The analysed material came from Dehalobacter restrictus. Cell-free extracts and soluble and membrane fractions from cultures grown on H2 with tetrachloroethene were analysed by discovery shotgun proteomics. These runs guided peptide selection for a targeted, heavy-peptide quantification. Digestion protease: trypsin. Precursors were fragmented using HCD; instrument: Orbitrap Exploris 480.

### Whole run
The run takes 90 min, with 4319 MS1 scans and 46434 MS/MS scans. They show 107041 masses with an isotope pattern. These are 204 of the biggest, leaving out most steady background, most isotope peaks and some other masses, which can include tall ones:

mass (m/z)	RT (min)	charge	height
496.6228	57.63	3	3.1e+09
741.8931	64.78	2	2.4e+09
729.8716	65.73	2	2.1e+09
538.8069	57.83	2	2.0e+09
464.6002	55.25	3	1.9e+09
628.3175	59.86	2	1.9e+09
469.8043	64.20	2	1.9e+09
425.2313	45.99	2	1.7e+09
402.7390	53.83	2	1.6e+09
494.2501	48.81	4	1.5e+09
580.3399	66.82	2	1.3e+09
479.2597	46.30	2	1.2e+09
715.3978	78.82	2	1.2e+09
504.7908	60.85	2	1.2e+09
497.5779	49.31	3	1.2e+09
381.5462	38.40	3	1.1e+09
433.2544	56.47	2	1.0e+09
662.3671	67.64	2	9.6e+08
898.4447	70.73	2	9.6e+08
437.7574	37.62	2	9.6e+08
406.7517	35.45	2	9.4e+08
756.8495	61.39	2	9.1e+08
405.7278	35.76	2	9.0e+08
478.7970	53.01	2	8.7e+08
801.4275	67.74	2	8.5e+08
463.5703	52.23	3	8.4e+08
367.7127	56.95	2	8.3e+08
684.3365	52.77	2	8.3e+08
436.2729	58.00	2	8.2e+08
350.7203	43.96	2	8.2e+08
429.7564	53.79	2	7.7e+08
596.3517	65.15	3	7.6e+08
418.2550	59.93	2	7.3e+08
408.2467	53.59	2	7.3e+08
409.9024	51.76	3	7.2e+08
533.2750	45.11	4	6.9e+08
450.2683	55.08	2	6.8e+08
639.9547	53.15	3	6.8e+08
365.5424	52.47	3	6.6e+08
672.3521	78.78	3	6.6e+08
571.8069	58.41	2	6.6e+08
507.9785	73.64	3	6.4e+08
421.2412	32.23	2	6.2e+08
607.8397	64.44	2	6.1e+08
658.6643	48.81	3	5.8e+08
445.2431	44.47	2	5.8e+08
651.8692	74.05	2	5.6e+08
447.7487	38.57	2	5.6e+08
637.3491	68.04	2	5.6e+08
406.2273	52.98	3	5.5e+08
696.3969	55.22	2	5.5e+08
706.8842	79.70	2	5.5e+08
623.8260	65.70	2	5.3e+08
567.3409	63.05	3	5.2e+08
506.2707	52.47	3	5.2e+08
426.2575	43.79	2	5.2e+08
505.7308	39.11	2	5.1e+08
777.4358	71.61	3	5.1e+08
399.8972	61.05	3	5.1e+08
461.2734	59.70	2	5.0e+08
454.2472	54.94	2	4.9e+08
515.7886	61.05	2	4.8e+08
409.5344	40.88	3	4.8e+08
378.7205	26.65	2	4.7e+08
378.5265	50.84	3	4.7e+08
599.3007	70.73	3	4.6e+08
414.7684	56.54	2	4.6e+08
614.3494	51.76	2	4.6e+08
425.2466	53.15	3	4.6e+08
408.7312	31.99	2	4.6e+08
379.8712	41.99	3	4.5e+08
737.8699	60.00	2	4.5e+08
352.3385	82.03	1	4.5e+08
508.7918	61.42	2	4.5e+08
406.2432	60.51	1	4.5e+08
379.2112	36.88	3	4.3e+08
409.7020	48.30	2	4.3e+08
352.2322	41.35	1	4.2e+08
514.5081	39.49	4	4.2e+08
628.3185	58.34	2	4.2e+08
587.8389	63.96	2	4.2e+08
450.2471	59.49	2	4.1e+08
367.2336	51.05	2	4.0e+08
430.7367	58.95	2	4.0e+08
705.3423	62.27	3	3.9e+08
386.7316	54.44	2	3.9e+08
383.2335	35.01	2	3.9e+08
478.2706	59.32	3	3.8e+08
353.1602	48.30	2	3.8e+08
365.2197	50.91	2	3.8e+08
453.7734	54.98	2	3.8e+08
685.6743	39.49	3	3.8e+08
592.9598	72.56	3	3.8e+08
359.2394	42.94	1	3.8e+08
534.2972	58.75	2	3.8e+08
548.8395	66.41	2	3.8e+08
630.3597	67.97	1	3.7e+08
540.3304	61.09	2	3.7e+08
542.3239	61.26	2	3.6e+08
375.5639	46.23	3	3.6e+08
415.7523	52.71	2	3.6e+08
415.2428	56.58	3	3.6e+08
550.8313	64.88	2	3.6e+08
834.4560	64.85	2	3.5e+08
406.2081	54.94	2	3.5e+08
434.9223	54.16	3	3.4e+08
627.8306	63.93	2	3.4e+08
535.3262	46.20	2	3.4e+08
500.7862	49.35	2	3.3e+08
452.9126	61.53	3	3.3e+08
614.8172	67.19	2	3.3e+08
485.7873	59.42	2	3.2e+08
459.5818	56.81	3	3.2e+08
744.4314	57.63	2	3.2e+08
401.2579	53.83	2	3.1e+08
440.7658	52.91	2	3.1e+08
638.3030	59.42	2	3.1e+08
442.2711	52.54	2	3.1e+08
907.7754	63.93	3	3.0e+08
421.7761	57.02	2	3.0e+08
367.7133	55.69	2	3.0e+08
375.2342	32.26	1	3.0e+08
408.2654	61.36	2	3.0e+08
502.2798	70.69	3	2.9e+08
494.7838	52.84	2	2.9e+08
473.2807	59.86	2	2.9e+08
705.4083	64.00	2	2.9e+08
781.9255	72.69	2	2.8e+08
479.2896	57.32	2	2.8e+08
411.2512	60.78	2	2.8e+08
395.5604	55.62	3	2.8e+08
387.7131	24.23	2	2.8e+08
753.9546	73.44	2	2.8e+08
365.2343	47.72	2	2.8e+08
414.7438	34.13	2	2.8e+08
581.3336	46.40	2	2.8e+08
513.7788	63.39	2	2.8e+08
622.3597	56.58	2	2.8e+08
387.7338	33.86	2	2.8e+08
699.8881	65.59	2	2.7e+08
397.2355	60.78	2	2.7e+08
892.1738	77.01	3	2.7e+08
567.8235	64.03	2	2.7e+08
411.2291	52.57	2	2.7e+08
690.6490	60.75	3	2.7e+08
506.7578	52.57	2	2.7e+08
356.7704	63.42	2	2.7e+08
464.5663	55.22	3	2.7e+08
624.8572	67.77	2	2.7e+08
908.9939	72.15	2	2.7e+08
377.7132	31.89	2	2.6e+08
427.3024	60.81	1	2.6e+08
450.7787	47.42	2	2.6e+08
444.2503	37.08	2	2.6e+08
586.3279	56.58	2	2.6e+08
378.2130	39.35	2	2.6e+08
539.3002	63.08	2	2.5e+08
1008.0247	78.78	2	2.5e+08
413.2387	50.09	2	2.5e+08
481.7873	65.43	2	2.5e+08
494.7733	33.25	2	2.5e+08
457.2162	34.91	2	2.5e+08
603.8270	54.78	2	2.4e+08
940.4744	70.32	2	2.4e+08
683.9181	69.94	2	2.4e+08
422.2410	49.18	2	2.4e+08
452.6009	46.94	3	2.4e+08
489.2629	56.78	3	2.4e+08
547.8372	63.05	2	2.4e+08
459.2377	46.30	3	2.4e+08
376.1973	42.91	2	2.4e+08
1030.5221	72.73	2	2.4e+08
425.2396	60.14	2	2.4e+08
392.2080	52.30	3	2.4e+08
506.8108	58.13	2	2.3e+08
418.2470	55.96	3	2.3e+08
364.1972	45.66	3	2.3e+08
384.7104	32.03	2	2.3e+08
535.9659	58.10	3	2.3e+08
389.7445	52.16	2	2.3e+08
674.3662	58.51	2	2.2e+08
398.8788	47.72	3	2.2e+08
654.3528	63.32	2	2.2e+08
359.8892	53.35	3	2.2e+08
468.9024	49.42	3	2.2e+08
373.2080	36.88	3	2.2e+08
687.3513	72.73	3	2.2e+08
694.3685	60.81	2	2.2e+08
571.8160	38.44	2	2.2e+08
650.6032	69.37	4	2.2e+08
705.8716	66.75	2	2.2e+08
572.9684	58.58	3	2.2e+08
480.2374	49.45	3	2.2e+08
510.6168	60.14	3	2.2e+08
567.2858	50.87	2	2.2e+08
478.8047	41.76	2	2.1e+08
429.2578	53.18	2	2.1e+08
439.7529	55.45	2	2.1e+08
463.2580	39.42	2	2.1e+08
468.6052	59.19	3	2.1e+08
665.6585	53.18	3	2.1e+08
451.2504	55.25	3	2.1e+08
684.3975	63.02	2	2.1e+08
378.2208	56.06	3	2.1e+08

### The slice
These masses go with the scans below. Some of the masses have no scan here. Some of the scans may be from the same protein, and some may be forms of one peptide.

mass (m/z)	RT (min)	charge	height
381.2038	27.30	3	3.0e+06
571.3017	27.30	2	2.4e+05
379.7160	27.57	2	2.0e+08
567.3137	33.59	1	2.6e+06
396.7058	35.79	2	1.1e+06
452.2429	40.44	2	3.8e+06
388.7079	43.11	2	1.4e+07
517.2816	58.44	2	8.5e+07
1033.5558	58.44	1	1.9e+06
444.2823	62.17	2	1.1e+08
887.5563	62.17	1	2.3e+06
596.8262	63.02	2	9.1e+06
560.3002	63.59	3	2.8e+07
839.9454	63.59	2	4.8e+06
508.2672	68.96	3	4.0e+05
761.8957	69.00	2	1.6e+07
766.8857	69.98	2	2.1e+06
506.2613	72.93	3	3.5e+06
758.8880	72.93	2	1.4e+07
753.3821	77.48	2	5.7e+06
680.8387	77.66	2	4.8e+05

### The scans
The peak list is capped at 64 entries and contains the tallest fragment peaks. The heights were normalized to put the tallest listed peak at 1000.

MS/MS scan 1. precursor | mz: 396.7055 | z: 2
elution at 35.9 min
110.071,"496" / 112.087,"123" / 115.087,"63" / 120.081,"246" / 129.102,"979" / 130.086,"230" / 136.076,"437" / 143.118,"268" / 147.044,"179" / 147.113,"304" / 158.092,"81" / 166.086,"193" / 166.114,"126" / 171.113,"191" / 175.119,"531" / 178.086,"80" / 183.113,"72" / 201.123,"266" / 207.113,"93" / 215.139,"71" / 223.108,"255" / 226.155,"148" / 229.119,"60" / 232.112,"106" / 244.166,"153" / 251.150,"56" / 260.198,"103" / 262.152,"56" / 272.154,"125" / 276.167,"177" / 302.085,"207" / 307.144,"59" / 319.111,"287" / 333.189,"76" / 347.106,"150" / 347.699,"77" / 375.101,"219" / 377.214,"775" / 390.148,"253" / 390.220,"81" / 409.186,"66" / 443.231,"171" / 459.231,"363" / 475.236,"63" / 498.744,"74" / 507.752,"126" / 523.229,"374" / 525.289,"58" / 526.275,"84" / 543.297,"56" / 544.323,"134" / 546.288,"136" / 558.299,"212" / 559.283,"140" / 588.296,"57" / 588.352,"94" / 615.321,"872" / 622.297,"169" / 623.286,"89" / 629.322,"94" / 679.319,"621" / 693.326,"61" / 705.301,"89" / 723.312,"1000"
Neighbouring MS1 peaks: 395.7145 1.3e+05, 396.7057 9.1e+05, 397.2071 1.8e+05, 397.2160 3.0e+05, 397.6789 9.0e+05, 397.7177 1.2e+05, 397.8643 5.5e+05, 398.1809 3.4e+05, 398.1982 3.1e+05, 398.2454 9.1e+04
Fragment ions: y1 +R 175.119, y2 +S 262.152, y3 +M[+15.9949] 409.186, y4 +N 523.229, y5 +V 622.297, y6 +G 679.319, b2 +LG 171.113, y1-NH3 158.092, y4-CH4SO 459.231, y5-CH4SO 558.299, y6-CH4SO 615.321, a2 143.118, imm R-NH3 112.087
Best candidate: LGVNM[+15.9949]SR - 0.99
From: Large ribosomal subunit protein bL17 (rplQ, A0A857DG31)

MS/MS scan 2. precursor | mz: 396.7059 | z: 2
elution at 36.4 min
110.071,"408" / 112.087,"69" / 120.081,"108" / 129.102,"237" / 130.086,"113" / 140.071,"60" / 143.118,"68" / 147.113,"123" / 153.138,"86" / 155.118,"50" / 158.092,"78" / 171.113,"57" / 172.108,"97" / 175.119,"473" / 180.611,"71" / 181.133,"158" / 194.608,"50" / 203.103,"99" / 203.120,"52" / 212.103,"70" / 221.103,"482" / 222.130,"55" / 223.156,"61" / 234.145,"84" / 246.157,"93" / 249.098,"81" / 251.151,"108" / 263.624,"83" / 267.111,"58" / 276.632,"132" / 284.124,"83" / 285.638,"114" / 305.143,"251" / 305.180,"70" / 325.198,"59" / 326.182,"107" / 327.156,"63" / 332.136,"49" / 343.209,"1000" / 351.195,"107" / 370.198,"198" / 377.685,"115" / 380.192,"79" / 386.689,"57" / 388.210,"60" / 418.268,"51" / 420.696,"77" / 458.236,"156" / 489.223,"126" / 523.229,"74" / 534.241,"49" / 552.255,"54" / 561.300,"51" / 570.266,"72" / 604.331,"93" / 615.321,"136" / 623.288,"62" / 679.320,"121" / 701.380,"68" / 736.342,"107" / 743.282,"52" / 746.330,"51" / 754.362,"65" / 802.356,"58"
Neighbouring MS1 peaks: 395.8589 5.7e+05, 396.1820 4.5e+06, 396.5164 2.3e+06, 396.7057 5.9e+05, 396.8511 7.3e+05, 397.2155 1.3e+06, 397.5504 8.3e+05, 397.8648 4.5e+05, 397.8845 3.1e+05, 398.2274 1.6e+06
The same precursor as scan 1. The peaks in common include scan 1's b2, y1, y4 and y6.
Fragment ions: y1 +R 175.119, y4 +NM[+15.9949]S 523.229, y6 +GV 679.320, b2 +LG 171.113, y1-NH3 158.092, y6-CH4SO 615.321, a2 143.118, imm R-NH3 112.087
Best candidate: LGVNM[+15.9949]SR - 0.90
From: Large ribosomal subunit protein bL17 (rplQ, A0A857DG31)

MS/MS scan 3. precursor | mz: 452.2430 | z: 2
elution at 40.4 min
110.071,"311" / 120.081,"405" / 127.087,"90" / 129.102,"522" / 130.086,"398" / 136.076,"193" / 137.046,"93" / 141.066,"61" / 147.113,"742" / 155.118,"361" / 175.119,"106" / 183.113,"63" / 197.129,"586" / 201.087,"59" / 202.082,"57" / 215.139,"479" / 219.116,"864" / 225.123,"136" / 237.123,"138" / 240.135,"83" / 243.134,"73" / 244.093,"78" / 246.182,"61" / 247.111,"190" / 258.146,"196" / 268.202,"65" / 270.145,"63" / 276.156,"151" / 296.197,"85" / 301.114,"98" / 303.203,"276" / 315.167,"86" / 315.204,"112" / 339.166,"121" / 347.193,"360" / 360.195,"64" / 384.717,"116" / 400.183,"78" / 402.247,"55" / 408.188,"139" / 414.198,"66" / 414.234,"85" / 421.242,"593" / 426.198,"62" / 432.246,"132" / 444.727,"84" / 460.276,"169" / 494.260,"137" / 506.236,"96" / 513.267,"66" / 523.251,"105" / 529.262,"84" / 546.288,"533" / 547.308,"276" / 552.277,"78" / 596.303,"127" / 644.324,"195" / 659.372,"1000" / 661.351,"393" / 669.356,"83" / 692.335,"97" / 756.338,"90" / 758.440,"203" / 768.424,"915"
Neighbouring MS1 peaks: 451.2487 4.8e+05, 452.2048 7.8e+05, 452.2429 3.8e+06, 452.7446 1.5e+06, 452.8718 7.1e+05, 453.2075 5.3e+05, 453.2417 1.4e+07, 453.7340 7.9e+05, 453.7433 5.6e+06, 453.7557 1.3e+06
Fragment ions: y1 +K 147.113, y2 +E 276.156, y3 +A 347.193, y4 +L 460.276, y5 +S 547.308, y6 +N 661.351, b2 +EL 243.134, y1-H2O 129.102, y1-NH3 130.086, y2-H2O 258.146, y6-NH3 644.324, b2-H2O 225.123, b3-H2O 339.166, b4-H2O 426.198, a2 215.139, internal LNS 315.167
Best candidate: ELNSLAEK - 0.99
From: Large ribosomal subunit protein bL17 (rplQ, A0A857DG31)

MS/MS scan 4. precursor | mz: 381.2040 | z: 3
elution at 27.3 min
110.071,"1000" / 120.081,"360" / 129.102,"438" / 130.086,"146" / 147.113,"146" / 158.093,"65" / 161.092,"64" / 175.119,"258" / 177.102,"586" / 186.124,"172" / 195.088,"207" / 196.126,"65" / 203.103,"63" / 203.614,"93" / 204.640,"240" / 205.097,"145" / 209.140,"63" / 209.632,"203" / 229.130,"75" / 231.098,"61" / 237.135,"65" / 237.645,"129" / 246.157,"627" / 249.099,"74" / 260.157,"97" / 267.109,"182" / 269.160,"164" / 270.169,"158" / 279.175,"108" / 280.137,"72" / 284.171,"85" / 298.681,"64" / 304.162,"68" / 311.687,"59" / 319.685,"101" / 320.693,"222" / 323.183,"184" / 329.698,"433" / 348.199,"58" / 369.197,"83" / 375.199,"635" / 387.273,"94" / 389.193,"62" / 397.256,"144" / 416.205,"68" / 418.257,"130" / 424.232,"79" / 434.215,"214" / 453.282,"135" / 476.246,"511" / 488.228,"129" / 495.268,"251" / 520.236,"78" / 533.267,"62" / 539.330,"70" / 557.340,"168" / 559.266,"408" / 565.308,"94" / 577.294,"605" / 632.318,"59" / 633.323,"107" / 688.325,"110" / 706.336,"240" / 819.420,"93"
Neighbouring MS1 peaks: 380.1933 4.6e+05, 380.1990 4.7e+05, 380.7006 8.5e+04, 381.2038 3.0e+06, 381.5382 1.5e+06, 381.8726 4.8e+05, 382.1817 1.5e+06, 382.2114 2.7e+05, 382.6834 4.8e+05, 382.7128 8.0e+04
Fragment ions: y1 +R 175.119, y2 +A 246.157, y3 +E 375.199, y4 +T 476.246, y5 +T 577.294, y6 +E 706.336, y7 +I 819.420, b2 +HG 195.088, b3 +K 323.183, b5 +IE 565.308, y1-NH3 158.093, y2-NH3 229.130, y6-H2O 688.325, b4-H2O 418.257, b4-H2O++ 209.632, internal GK 186.124, internal TT 203.103, internal ET 231.098, imm H 110.071
Best candidate: HGKIETTEAR - 0.99
From: Large ribosomal subunit protein bL17 (rplQ, A0A857DG31)

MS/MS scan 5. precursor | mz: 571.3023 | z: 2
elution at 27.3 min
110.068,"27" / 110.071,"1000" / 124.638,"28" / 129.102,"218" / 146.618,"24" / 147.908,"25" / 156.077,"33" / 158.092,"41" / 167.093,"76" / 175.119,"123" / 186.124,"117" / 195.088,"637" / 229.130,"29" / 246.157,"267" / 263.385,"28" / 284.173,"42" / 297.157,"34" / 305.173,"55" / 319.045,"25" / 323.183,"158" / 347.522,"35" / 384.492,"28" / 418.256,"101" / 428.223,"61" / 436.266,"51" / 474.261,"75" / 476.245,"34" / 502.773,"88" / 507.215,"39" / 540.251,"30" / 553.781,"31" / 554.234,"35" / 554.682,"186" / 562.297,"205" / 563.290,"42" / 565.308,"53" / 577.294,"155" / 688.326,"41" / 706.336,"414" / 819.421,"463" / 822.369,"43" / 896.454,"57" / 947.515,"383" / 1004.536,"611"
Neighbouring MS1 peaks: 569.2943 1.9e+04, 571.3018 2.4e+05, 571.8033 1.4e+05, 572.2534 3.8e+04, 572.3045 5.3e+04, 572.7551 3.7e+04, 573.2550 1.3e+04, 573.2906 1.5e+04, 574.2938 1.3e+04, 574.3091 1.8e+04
The same neutral mass as scan 4, in a different charge state and at about the same time. The peaks in common include scan 4's b3, b5, y1, y2, y4, y5, y6 and y7.
Fragment ions: y1 +R 175.119, y2 +A 246.157, y4 +TE 476.245, y5 +T 577.294, y6 +E 706.336, y7 +I 819.421, y8 +K 947.515, y8++ 474.261, y9 +G 1004.536, y9++ 502.773, b2 +HG 195.088, b3 +K 323.183, b4 +I 436.266, b5 +E 565.308, b8 +TTE 896.454, y1-NH3 158.092, y2-NH3 229.130, y6-H2O 688.326, b3-H2O 305.173, b4-H2O 418.256, a2 167.093, parent-H2O++ 562.297, internal GK 186.124, imm H 110.071
Best candidate: HGKIETTEAR - 0.99
From: Large ribosomal subunit protein bL17 (rplQ, A0A857DG31)

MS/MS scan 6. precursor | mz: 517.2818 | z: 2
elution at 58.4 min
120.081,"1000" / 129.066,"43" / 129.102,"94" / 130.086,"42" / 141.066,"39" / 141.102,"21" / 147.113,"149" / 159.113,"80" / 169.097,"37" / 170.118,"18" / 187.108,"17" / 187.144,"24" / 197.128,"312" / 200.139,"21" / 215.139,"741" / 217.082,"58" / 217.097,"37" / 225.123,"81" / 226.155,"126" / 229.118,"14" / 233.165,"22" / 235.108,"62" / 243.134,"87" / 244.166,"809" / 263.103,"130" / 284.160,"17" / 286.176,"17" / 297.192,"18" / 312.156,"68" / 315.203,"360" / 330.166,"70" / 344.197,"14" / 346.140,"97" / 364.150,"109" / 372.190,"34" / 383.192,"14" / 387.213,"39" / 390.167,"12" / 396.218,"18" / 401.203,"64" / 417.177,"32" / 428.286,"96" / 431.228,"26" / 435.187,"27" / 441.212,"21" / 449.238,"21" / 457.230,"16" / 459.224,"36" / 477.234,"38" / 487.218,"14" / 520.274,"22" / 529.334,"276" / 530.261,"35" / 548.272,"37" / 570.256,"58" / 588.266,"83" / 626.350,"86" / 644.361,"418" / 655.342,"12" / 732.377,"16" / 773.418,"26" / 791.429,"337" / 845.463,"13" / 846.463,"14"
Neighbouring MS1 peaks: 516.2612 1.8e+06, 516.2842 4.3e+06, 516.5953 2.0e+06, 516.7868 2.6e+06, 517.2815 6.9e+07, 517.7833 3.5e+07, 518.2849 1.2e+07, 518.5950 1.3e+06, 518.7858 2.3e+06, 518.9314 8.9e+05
Fragment ions: y1 +K 147.113, y2 +P 244.166, y3 +A 315.203, y4 +I 428.286, y5 +T 529.334, y6 +D 644.361, y7 +F 791.429, y7++ 396.218, b2 +EL 243.134, y1-H2O 129.102, y1-NH3 130.086, y2-H2O 226.155, y3-H2O 297.192, y6-H2O 626.350, y7-H2O 773.418, y7-H2O++ 387.213, b2-H2O 225.123, b3-H2O 372.190, b4-H2O 487.218, b5-H2O 588.266, a2 215.139, internal AP-CO 141.102, internal AP 169.097, internal DT 217.082, internal FD-CO 235.108, internal FD 263.103, internal TIA 286.176, internal DTI-H2O 312.156, internal DTI 330.166, internal FDT-H2O 346.140, internal FDT 364.150, internal DTIA 401.203, internal LFDT 477.234, imm F 120.081
Best candidate: ELFDTIAPK - 0.99
From: Large ribosomal subunit protein bL17 (rplQ, A0A857DG31)

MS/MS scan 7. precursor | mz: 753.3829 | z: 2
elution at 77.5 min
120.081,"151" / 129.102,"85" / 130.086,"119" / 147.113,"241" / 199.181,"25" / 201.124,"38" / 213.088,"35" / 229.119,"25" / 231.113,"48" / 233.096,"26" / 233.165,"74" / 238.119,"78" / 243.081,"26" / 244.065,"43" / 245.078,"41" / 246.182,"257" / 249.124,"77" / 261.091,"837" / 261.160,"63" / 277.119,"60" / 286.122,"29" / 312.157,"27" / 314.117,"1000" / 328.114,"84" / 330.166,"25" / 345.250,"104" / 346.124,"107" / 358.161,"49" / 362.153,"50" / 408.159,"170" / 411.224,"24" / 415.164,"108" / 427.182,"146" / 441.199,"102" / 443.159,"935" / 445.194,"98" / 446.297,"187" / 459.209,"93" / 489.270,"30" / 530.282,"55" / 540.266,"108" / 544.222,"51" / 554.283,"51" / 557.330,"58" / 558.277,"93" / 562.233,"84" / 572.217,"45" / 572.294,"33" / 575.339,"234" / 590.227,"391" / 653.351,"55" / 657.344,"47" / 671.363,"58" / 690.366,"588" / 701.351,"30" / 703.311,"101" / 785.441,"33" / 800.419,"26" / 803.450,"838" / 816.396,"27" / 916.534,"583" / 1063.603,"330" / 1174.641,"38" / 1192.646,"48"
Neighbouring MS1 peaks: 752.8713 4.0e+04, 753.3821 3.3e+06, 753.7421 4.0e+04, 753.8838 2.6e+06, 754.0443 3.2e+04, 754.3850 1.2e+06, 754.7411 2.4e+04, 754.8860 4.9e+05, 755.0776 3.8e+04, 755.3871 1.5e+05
Fragment ions: y1 +K 147.113, y2 +V 246.182, y3 +V 345.250, y4 +T 446.297, y5 +E 575.339, y6 +D 690.366, y7 +L 803.450, y8 +L 916.534, y9 +F 1063.603, y10 +E 1192.646, b3 +[-17.0265]-QAM 314.117, b4 +E 443.159, b5 +F 590.227, b6 +L 703.311, b7 +L 816.396, y1-H2O 129.102, y1-NH3 130.086, y5-H2O 557.330, y7-H2O 785.441, y10-H2O 1174.641, b5-H2O 572.217, a3 286.122, a4 415.164, a5 562.233, internal TV 201.124, internal LD 229.119, internal ME-CO 233.096, internal FL-CO 233.165, internal ME-H2O 243.081, internal DE 245.078, internal EF-CO 249.124, internal ME 261.091, internal FL 261.160, internal EF 277.119, internal ETV-H2O 312.157, internal DET-H2O 328.114, internal ETV 330.166, internal DET 346.124, internal LDE 358.161, internal MEF 408.159, internal DETV 445.194, internal LDET 459.209, internal FLLD 489.270, imm F 120.081
Best candidate: [-17.0265]-QAMEFLLDETVVK - 0.99
From: Large ribosomal subunit protein bL17 (rplQ, A0A857DG31)

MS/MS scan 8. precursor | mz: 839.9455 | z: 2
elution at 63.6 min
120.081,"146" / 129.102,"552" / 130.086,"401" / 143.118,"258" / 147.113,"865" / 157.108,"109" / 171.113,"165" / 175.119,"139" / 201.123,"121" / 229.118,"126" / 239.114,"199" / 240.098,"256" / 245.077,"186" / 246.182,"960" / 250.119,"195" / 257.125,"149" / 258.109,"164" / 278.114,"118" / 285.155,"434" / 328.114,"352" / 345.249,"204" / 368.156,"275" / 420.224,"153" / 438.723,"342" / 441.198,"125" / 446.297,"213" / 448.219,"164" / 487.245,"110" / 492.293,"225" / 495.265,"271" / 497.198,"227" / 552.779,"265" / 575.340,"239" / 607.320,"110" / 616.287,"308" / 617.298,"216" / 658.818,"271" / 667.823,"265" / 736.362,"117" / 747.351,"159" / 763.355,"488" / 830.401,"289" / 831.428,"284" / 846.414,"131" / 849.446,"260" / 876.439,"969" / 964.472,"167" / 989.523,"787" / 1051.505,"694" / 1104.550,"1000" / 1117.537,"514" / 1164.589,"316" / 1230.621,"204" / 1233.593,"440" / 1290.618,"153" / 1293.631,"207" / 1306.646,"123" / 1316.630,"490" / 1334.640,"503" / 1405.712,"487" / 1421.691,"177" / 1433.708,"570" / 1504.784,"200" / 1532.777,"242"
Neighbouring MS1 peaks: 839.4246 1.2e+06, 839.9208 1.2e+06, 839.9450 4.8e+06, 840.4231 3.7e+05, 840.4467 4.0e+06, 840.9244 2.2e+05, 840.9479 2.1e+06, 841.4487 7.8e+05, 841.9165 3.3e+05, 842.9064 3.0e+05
Relative to scan 7, this peptide measures about 173.13 Da heavier. Recurring here: scan 7's y1, y2, y3, y4 and y5. Moved by the same mass: that scan's b3 to 487.245 (b4 here), b4 to 616.287 (b5 here), b5 to 763.355 (b6 here), b6 to 876.439 (b7 here), b7 to 989.523 (b8 here).
Fragment ions: y1 +K 147.113, y2 +V 246.182, y3 +V 345.249, y4 +T 446.297, y5 +E 575.340, b4 487.245, b5 +E 616.287, b6 +F 763.355, b7 +L 876.439, b7++ 438.723, b8 +L 989.523, b8++ 495.265, b9 +D 1104.550, b9++ 552.779, b10 +E 1233.593, b10++ 617.298, b11 +T 1334.640, b11++ 667.823, b12 +V 1433.708, b13 +V 1532.777, y1-H2O 129.102, y1-NH3 130.086, y13-H2O 1504.784, b11-H2O 1316.630, b11-H2O++ 658.818, a11 1306.646, a12 1405.712, parent-NH3++ 831.428, internal TV 201.123, internal LD 229.118, internal DE 245.077, imm F 120.081
Best candidate: RQAMEFLLDETVVK - 0.99
From: Large ribosomal subunit protein bL17 (rplQ, A0A857DG31)

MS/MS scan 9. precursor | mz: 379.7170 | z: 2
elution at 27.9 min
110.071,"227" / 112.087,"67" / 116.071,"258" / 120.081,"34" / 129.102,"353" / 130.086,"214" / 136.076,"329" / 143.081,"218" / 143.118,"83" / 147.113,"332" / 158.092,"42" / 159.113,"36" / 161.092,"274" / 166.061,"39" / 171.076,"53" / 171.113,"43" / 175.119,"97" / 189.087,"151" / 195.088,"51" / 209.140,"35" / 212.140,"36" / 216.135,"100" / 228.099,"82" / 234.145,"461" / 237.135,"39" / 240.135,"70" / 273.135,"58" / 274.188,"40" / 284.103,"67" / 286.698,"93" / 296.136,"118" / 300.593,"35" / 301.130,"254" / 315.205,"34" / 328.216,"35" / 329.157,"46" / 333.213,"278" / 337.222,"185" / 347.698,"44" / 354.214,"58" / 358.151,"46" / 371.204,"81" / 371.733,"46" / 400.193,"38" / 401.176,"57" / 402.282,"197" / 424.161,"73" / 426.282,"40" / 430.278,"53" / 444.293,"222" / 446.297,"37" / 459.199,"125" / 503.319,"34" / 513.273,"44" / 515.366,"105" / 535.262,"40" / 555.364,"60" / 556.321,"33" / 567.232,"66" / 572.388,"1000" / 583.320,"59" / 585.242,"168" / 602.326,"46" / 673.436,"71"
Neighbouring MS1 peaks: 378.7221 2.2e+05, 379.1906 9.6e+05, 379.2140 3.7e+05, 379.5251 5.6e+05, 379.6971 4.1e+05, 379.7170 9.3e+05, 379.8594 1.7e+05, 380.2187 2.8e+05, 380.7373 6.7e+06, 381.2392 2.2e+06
Fragment ions: y1 +R 175.119, y4 +LAA 430.278, y6 +GD 602.326, b3 +RGD 329.157, b5 +LA 513.273, y1-NH3 158.092, parent-NH3++ 371.204, imm R-NH3 112.087
Best candidate: RGDLAAR - 0.50
From: Large ribosomal subunit protein bL17 (rplQ, A0A857DG31), if the peptide is right

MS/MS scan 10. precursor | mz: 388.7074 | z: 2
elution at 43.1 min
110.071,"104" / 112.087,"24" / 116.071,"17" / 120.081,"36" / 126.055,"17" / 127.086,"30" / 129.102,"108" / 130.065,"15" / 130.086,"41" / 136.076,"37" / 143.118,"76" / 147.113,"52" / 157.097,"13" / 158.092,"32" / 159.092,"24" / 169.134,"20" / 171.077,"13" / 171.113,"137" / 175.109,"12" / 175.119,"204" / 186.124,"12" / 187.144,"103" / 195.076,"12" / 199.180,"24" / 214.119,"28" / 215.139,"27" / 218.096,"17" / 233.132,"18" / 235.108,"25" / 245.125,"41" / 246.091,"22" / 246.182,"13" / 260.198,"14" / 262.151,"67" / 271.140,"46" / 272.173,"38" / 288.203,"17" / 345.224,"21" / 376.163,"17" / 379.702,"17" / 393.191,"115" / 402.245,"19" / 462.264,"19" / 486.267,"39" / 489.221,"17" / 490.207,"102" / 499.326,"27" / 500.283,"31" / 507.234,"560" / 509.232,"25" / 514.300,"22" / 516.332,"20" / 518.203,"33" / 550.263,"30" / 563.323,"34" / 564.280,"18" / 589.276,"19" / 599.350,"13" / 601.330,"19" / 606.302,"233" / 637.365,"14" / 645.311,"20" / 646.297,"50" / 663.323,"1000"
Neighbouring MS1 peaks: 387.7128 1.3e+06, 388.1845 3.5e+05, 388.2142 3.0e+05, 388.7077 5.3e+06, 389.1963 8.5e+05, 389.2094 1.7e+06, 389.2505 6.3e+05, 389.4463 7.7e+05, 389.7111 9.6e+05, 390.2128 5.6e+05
Against scan 1, the neutral mass is about 16.00 Da lighter. The peaks in common include that scan's b2, y1 and y2. Moved by the same mass: scan 1's y3 to 393.191, y4 to 507.234, y5 to 606.302, y6 to 663.323.
Fragment ions: y1 +R 175.119, y2 +S 262.151, y3 +M 393.191, y4 +N 507.234, y5 +V 606.302, y6 +G 663.323, b2 +LG 171.113, y1-NH3 158.092, y2-NH3 245.125, y3-NH3 376.163, y4-H2O 489.221, y4-NH3 490.207, y5-NH3 589.276, y6-H2O 645.311, y6-NH3 646.297, a2 143.118, parent-H2O++ 379.702, internal GV-CO 129.102, internal GV 157.097, internal VN-CO 186.124, internal VN 214.119, internal NM-CO 218.096, internal NM 246.091, internal GVN 271.140, imm R-NH3 112.087
Best candidate: LGVNMSR - 0.99
From: Large ribosomal subunit protein bL17 (rplQ, A0A857DG31)

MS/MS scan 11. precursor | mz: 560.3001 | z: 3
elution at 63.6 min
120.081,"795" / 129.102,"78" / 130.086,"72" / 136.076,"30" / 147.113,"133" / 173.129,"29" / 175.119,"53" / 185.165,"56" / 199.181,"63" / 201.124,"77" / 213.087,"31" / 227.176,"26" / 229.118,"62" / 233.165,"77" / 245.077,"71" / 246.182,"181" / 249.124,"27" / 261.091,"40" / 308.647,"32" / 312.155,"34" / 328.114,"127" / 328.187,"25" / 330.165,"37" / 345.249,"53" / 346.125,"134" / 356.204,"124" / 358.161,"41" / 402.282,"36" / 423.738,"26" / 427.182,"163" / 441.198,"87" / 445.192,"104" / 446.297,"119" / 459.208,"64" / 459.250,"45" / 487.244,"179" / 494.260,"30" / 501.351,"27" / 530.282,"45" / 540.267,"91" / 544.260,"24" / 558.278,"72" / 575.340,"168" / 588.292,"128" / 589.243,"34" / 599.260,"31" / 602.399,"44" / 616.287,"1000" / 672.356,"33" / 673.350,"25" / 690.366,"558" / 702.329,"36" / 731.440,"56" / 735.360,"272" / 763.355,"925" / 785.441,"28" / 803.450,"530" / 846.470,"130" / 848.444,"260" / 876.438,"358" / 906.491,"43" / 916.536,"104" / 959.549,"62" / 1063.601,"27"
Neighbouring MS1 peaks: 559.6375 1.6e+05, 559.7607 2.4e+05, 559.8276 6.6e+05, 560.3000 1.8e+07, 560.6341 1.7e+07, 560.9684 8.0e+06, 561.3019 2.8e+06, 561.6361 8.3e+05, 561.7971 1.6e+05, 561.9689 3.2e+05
Same neutral mass as scan 8, at another charge and at about the same time. Shared peaks include that scan's b5, b6, b7, y1, y2, y3, y4 and y5.
Fragment ions: y1 +K 147.113, y2 +V 246.182, y3 +V 345.249, y3++ 173.129, y4 +T 446.297, y5 +E 575.340, y6 +D 690.366, y7 +L 803.450, y8 +L 916.536, y9 +F 1063.601, b3 +RQA 356.204, b4 +M 487.244, b5 +E 616.287, b5++ 308.647, b6 +F 763.355, b7 +L 876.438, y1-H2O 129.102, y1-NH3 130.086, y6-H2O 672.356, y7-H2O 785.441, b5-NH3 599.260, b9-NH3++ 544.260, a4 459.250, a5 588.292, a6 735.360, a7 848.444, internal LL-CO 199.181, internal TV 201.124, internal LL 227.176, internal LD 229.118, internal DE 245.077, internal ME 261.091, internal ETV-H2O 312.155, internal DET-H2O 328.114, internal ETV 330.165, internal DET 346.125, internal LDE 358.161, internal DETV 445.192, internal LDET 459.208, imm F 120.081
Best candidate: RQAMEFLLDETVVK - 0.99
From: Large ribosomal subunit protein bL17 (rplQ, A0A857DG31)

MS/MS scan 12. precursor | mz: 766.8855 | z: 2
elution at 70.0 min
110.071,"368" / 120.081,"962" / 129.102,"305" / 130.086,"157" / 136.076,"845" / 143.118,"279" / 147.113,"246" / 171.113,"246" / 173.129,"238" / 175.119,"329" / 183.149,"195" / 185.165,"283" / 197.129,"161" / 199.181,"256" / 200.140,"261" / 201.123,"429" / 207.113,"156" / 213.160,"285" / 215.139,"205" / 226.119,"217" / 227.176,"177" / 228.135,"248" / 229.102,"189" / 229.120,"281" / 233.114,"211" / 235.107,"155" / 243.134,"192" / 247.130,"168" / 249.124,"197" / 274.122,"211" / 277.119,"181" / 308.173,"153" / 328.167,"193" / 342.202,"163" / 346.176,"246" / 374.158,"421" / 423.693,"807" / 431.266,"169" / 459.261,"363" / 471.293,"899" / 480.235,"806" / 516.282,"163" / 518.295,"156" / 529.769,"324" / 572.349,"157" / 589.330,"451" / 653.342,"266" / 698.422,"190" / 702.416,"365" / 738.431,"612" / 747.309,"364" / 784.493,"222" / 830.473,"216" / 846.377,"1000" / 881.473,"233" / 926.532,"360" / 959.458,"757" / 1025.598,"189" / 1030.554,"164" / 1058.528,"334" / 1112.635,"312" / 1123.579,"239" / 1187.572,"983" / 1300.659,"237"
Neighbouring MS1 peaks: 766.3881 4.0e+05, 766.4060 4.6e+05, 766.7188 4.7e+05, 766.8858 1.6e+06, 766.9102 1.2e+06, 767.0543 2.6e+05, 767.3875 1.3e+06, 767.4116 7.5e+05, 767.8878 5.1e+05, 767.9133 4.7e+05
Fragment ions: y2 +VD 233.114, b7 747.309, b7++ 374.158, b8 +V 846.377, b8++ 423.693, b9 +L 959.458, b9++ 480.235, b10 +V 1058.528, b10++ 529.769, b11 +E 1187.572, b12 +L 1300.659, b11-CH4SO 1123.579, internal LVE 342.202, internal M[+15.9949]VLV 459.261
Best candidate: RGDAAEM[+15.9949]VLVELVD - 0.90
From: Large ribosomal subunit protein bL17 (rplQ, A0A857DG31)
Further peaks fit a co-eluting peptide: AAMFSVDINLPQVK/2 at m/z 766.91, with y1 147.113, b3 274.122, y4 471.293, y6 698.422, y8 926.532, y9 1025.598, y10 1112.635

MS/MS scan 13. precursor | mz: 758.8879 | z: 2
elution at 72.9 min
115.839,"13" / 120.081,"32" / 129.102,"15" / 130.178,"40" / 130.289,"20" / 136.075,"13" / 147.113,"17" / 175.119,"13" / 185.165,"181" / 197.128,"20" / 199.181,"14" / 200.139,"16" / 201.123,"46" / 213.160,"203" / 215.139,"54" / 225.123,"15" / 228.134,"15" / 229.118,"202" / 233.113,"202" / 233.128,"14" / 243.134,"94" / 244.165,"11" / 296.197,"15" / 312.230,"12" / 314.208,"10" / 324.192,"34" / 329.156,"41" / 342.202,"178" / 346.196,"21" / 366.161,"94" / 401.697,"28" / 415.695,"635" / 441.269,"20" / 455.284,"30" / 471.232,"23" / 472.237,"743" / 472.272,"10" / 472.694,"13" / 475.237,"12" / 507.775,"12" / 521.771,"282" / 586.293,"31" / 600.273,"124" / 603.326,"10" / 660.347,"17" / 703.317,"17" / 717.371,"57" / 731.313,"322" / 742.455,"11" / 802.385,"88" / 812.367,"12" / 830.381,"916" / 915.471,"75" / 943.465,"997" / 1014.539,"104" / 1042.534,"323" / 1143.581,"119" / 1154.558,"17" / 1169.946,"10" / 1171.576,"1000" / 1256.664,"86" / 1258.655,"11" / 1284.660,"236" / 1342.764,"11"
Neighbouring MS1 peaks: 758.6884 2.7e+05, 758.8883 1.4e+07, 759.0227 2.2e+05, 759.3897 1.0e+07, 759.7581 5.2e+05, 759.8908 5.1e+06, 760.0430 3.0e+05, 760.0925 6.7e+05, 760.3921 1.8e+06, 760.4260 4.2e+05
Relative to scan 12, this peptide measures about 16.00 Da lighter. The peaks in common include that scan's y2. Shifted by that mass, divided by the ion's charge: that scan's b7 to 731.313, b7++ to 366.161, b8 to 830.381, b8++ to 415.695, b9 to 943.465.
Fragment ions: y2 +VD 233.113, y3 +L 346.196, y4 +E 475.237, b3 +RGD 329.156, b5 +AA 471.232, b6 +E 600.273, b7 +M 731.313, b7++ 366.161, b8 +V 830.381, b8++ 415.695, b9 +L 943.465, b9++ 472.237, b10 +V 1042.534, b10++ 521.771, b11 +E 1171.576, b11++ 586.293, b12 +L 1284.660, b8-H2O 812.367, b11-NH3 1154.558, a7 703.317, a8 802.385, a9 915.471, a10 1014.539, a11 1143.581, a12 1256.664, internal VL-CO 185.165, internal VE-CO 201.123, internal VL 213.160, internal EL-CO 215.139, internal EL-H2O 225.123, internal VE 229.118, internal EL 243.134, internal VLV 312.230, internal LVE-H2O 324.192, internal LVE 342.202, internal VLVE 441.269, internal LVEL 455.284
Best candidate: RGDAAEMVLVELVD - 0.99
From: Large ribosomal subunit protein bL17 (rplQ, A0A857DG31)

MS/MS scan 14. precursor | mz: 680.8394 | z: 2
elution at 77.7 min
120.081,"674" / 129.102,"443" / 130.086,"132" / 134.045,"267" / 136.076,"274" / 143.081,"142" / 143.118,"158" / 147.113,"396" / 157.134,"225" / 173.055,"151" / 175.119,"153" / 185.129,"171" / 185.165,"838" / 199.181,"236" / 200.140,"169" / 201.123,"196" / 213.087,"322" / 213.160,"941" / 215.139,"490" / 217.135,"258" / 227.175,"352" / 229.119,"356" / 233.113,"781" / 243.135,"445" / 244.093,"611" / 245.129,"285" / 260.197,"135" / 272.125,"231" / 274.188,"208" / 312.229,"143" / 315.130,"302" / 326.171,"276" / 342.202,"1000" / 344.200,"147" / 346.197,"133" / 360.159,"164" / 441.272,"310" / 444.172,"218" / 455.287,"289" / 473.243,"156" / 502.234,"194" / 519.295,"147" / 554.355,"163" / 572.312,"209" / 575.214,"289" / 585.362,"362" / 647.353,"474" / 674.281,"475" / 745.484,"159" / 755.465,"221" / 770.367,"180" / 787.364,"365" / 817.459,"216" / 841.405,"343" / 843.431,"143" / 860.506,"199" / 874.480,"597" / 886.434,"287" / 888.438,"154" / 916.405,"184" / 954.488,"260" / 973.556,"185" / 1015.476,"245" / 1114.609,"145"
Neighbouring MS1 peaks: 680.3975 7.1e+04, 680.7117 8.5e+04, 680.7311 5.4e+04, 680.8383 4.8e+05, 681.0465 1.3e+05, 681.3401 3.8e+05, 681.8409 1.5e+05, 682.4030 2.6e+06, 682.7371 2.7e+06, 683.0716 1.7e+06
Against scan 13, the neutral mass is about 156.10 Da lighter. Recurring here: that scan's y2 and y3. Moved by the same mass: that scan's b3 to 173.055 (b2 here), b5 to 315.130 (b4 here), b6 to 444.172 (b5 here), b7 to 575.214 (b6 here), b8 to 674.281 (b7 here).
Fragment ions: y1 +D 134.045, y2 +V 233.113, y3 +L 346.197, b2 +GD 173.055, b3 +A 244.093, b4 +A 315.130, b5 +E 444.172, b6 +M 575.214, b7 +V 674.281, b8 +L 787.364, b9 +V 886.434, b10 +E 1015.476, internal AAE 272.125, internal VLV 312.229, internal LVE 342.202, internal MVL 344.200, internal EMV 360.159, internal VLVE 441.272, internal LVEL 455.287, internal EMVL 473.243
Best candidate: GDAAEMVLVELVD - 0.99
From: Large ribosomal subunit protein bL17 (rplQ, A0A857DG31)

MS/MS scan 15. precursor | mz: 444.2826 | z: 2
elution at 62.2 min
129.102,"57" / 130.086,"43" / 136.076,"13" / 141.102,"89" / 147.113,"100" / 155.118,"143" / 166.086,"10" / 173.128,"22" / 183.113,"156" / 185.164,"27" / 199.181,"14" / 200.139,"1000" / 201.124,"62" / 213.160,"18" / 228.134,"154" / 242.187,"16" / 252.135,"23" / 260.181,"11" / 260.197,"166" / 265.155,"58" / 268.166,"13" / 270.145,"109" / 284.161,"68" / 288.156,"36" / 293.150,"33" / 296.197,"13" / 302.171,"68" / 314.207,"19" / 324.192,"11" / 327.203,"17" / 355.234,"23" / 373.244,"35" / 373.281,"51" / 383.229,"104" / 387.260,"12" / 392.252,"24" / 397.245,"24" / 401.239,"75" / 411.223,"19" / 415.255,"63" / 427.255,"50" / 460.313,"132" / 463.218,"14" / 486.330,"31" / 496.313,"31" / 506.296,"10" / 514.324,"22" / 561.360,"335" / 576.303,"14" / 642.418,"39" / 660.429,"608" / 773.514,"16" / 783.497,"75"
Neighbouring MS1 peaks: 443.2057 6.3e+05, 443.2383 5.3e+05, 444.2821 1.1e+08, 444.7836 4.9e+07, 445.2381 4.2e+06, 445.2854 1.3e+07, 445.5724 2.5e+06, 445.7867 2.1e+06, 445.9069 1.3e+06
Fragment ions: y1 +K 147.113, y2 +L 260.197, y3 +L 373.281, y4 +S 460.313, y5 +T 561.360, y6 +V 660.429, y7 +I 773.514, y7++ 387.260, b2 +NI 228.134, b3 +V 327.203, y1-H2O 129.102, y1-NH3 130.086, y2-H2O 242.187, y6-H2O 642.418, b4-NH3 411.223, a2 200.139, internal VT-CO 173.128, internal VT-H2O 183.113, internal IV-CO 185.164, internal VT 201.124, internal IV 213.160, internal VTS-H2O 270.145, internal TSL-H2O 284.161, internal VTS 288.156, internal IVT-H2O 296.197, internal TSL 302.171, internal IVT 314.207, internal IVTS 401.239, internal TSLL 415.255
Best candidate: NIVTSLLK - 0.99
From: Large ribosomal subunit protein bL17 (rplQ, A0A857DG31)

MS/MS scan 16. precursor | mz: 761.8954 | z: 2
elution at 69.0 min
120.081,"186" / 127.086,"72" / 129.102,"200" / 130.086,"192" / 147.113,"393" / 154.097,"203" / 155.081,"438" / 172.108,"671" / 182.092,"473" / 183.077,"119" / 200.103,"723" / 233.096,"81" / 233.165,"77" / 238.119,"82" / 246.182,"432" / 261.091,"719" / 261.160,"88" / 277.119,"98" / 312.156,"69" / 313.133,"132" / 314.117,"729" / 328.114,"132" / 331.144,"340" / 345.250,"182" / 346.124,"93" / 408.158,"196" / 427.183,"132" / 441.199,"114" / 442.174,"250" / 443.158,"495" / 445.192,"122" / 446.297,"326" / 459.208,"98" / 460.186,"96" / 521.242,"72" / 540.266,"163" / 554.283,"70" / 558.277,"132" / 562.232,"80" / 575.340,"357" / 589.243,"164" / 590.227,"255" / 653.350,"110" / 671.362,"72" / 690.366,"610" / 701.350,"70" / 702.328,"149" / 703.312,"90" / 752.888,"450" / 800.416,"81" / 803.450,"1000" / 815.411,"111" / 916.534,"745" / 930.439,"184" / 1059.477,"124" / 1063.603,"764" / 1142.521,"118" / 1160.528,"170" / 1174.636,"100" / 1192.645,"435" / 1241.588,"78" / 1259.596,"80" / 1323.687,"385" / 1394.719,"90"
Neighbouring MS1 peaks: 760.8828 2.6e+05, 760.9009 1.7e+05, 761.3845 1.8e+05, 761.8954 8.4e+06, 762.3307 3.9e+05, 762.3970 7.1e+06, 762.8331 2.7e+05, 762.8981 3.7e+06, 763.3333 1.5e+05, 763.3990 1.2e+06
Relative to scan 7, this peptide measures about 17.03 Da heavier. Shared peaks include that scan's y3, y4, y5, y6, y7, y8, y9 and y10. Moved by the same mass: that scan's b3 to 331.144, b4 to 460.186.
Fragment ions: y1 +K 147.113, y2 +V 246.182, y3 +V 345.250, y4 +T 446.297, y5 +E 575.340, y6 +D 690.366, y7 +L 803.450, y8 +L 916.534, y9 +F 1063.603, y10 +E 1192.645, y11 +M 1323.687, y12 +A 1394.719, b2 +QA 200.103, b3 +M 331.144, b4 +E 460.186, y1-H2O 129.102, y1-NH3 130.086, y10-H2O 1174.636, b2-H2O 182.092, b2-NH3 183.077, b3-H2O 313.133, b3-NH3 314.117, b4-H2O 442.174, b4-NH3 443.158, b5-H2O 589.243, b5-NH3 590.227, b6-H2O 702.328, b6-NH3 703.312, b7-H2O 815.411, b8-H2O 930.439, b9-H2O 1059.477, b10-H2O 1160.528, b11-H2O 1259.596, a2 172.108, parent-H2O++ 752.888, internal ME-CO 233.096, internal FL-CO 233.165, internal ME 261.091, internal FL 261.160, internal EF 277.119, internal DET-H2O 328.114, internal DET 346.124, internal MEF 408.158, internal DETV 445.192, internal LDET 459.208, internal MEFL 521.242, imm F 120.081
Best candidate: QAMEFLLDETVVK - 0.99
From: Large ribosomal subunit protein bL17 (rplQ, A0A857DG31)

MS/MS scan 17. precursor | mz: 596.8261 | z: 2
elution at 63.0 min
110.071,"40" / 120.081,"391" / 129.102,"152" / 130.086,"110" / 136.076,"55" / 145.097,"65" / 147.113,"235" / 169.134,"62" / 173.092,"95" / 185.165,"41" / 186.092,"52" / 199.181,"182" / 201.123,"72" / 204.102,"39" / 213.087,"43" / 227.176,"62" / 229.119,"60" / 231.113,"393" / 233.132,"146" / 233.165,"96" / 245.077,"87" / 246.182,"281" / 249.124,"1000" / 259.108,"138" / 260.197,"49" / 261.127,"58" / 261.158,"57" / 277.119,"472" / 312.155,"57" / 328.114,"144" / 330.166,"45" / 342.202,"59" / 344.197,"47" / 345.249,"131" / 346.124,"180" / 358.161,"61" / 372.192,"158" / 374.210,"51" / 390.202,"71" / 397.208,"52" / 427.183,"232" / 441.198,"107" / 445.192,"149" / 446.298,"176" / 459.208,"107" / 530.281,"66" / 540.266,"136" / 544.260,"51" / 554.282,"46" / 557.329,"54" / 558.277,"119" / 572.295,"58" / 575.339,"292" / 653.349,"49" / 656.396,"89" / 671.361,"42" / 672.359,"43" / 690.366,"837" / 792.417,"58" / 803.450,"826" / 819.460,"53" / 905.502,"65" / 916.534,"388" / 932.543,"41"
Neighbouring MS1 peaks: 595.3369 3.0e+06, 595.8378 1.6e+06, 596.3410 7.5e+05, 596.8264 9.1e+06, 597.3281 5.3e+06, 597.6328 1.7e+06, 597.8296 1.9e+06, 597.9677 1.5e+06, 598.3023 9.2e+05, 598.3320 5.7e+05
Relative to scan 16, this peptide measures about 330.14 Da lighter. Shared peaks include that scan's y1, y2, y3, y4, y5, y6, y7 and y8.
Fragment ions: y1 +K 147.113, y2 +V 246.182, y3 +V 345.249, y4 +T 446.298, y5 +E 575.339, y6 +D 690.366, y7 +L 803.450, y8 +L 916.534, b2 +EF 277.119, b3 +L 390.202, y1-H2O 129.102, y1-NH3 130.086, y5-H2O 557.329, y6-H2O 672.359, b2-H2O 259.108, b3-H2O 372.192, a2 249.124, internal LL-CO 199.181, internal TV 201.123, internal LL 227.176, internal LD 229.119, internal FL-CO 233.165, internal DE 245.077, internal FL 261.158, internal ETV-H2O 312.155, internal DET-H2O 328.114, internal ETV 330.166, internal LLD 342.202, internal DET 346.124, internal LDE 358.161, internal DETV 445.192, internal LDET 459.208, imm F 120.081
Best candidate: EFLLDETVVK - 0.99
From: Large ribosomal subunit protein bL17 (rplQ, A0A857DG31)

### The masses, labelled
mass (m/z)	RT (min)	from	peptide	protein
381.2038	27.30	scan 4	HGKIETTEAR	rplQ
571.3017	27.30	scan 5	HGKIETTEAR	rplQ
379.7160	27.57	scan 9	RGDLAAR (uncertain)	rplQ, if the peptide is right
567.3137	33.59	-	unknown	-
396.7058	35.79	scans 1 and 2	LGVNM[+15.9949]SR	rplQ
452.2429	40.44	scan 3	ELNSLAEK	rplQ
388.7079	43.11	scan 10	LGVNMSR	rplQ
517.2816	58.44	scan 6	ELFDTIAPK	rplQ
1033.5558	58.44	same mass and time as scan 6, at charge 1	ELFDTIAPK	rplQ
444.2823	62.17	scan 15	NIVTSLLK	rplQ
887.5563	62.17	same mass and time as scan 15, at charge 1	NIVTSLLK	rplQ
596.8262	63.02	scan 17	EFLLDETVVK	rplQ
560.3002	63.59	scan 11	RQAMEFLLDETVVK	rplQ
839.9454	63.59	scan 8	RQAMEFLLDETVVK	rplQ
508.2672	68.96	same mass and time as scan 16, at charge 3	QAMEFLLDETVVK	rplQ
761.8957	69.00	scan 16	QAMEFLLDETVVK	rplQ
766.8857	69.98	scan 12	RGDAAEM[+15.9949]VLVELVD	rplQ
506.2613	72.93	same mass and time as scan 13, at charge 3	RGDAAEMVLVELVD	rplQ
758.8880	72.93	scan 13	RGDAAEMVLVELVD	rplQ
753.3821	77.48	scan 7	[-17.0265]-QAMEFLLDETVVK	rplQ
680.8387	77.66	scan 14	GDAAEMVLVELVD	rplQ

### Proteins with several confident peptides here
- Scans 1, 2, 3, 4, 5, 6, 7, 8, 10, 11, 12, 13, 14, 15, 16 and 17: 10 peptides of Large ribosomal subunit protein bL17 (rplQ, A0A857DG31). These scans cover residues 6-12, 19-36, 39-46, 60-82 and 100-113 of its 113 residues. Scan 9 may belong here too.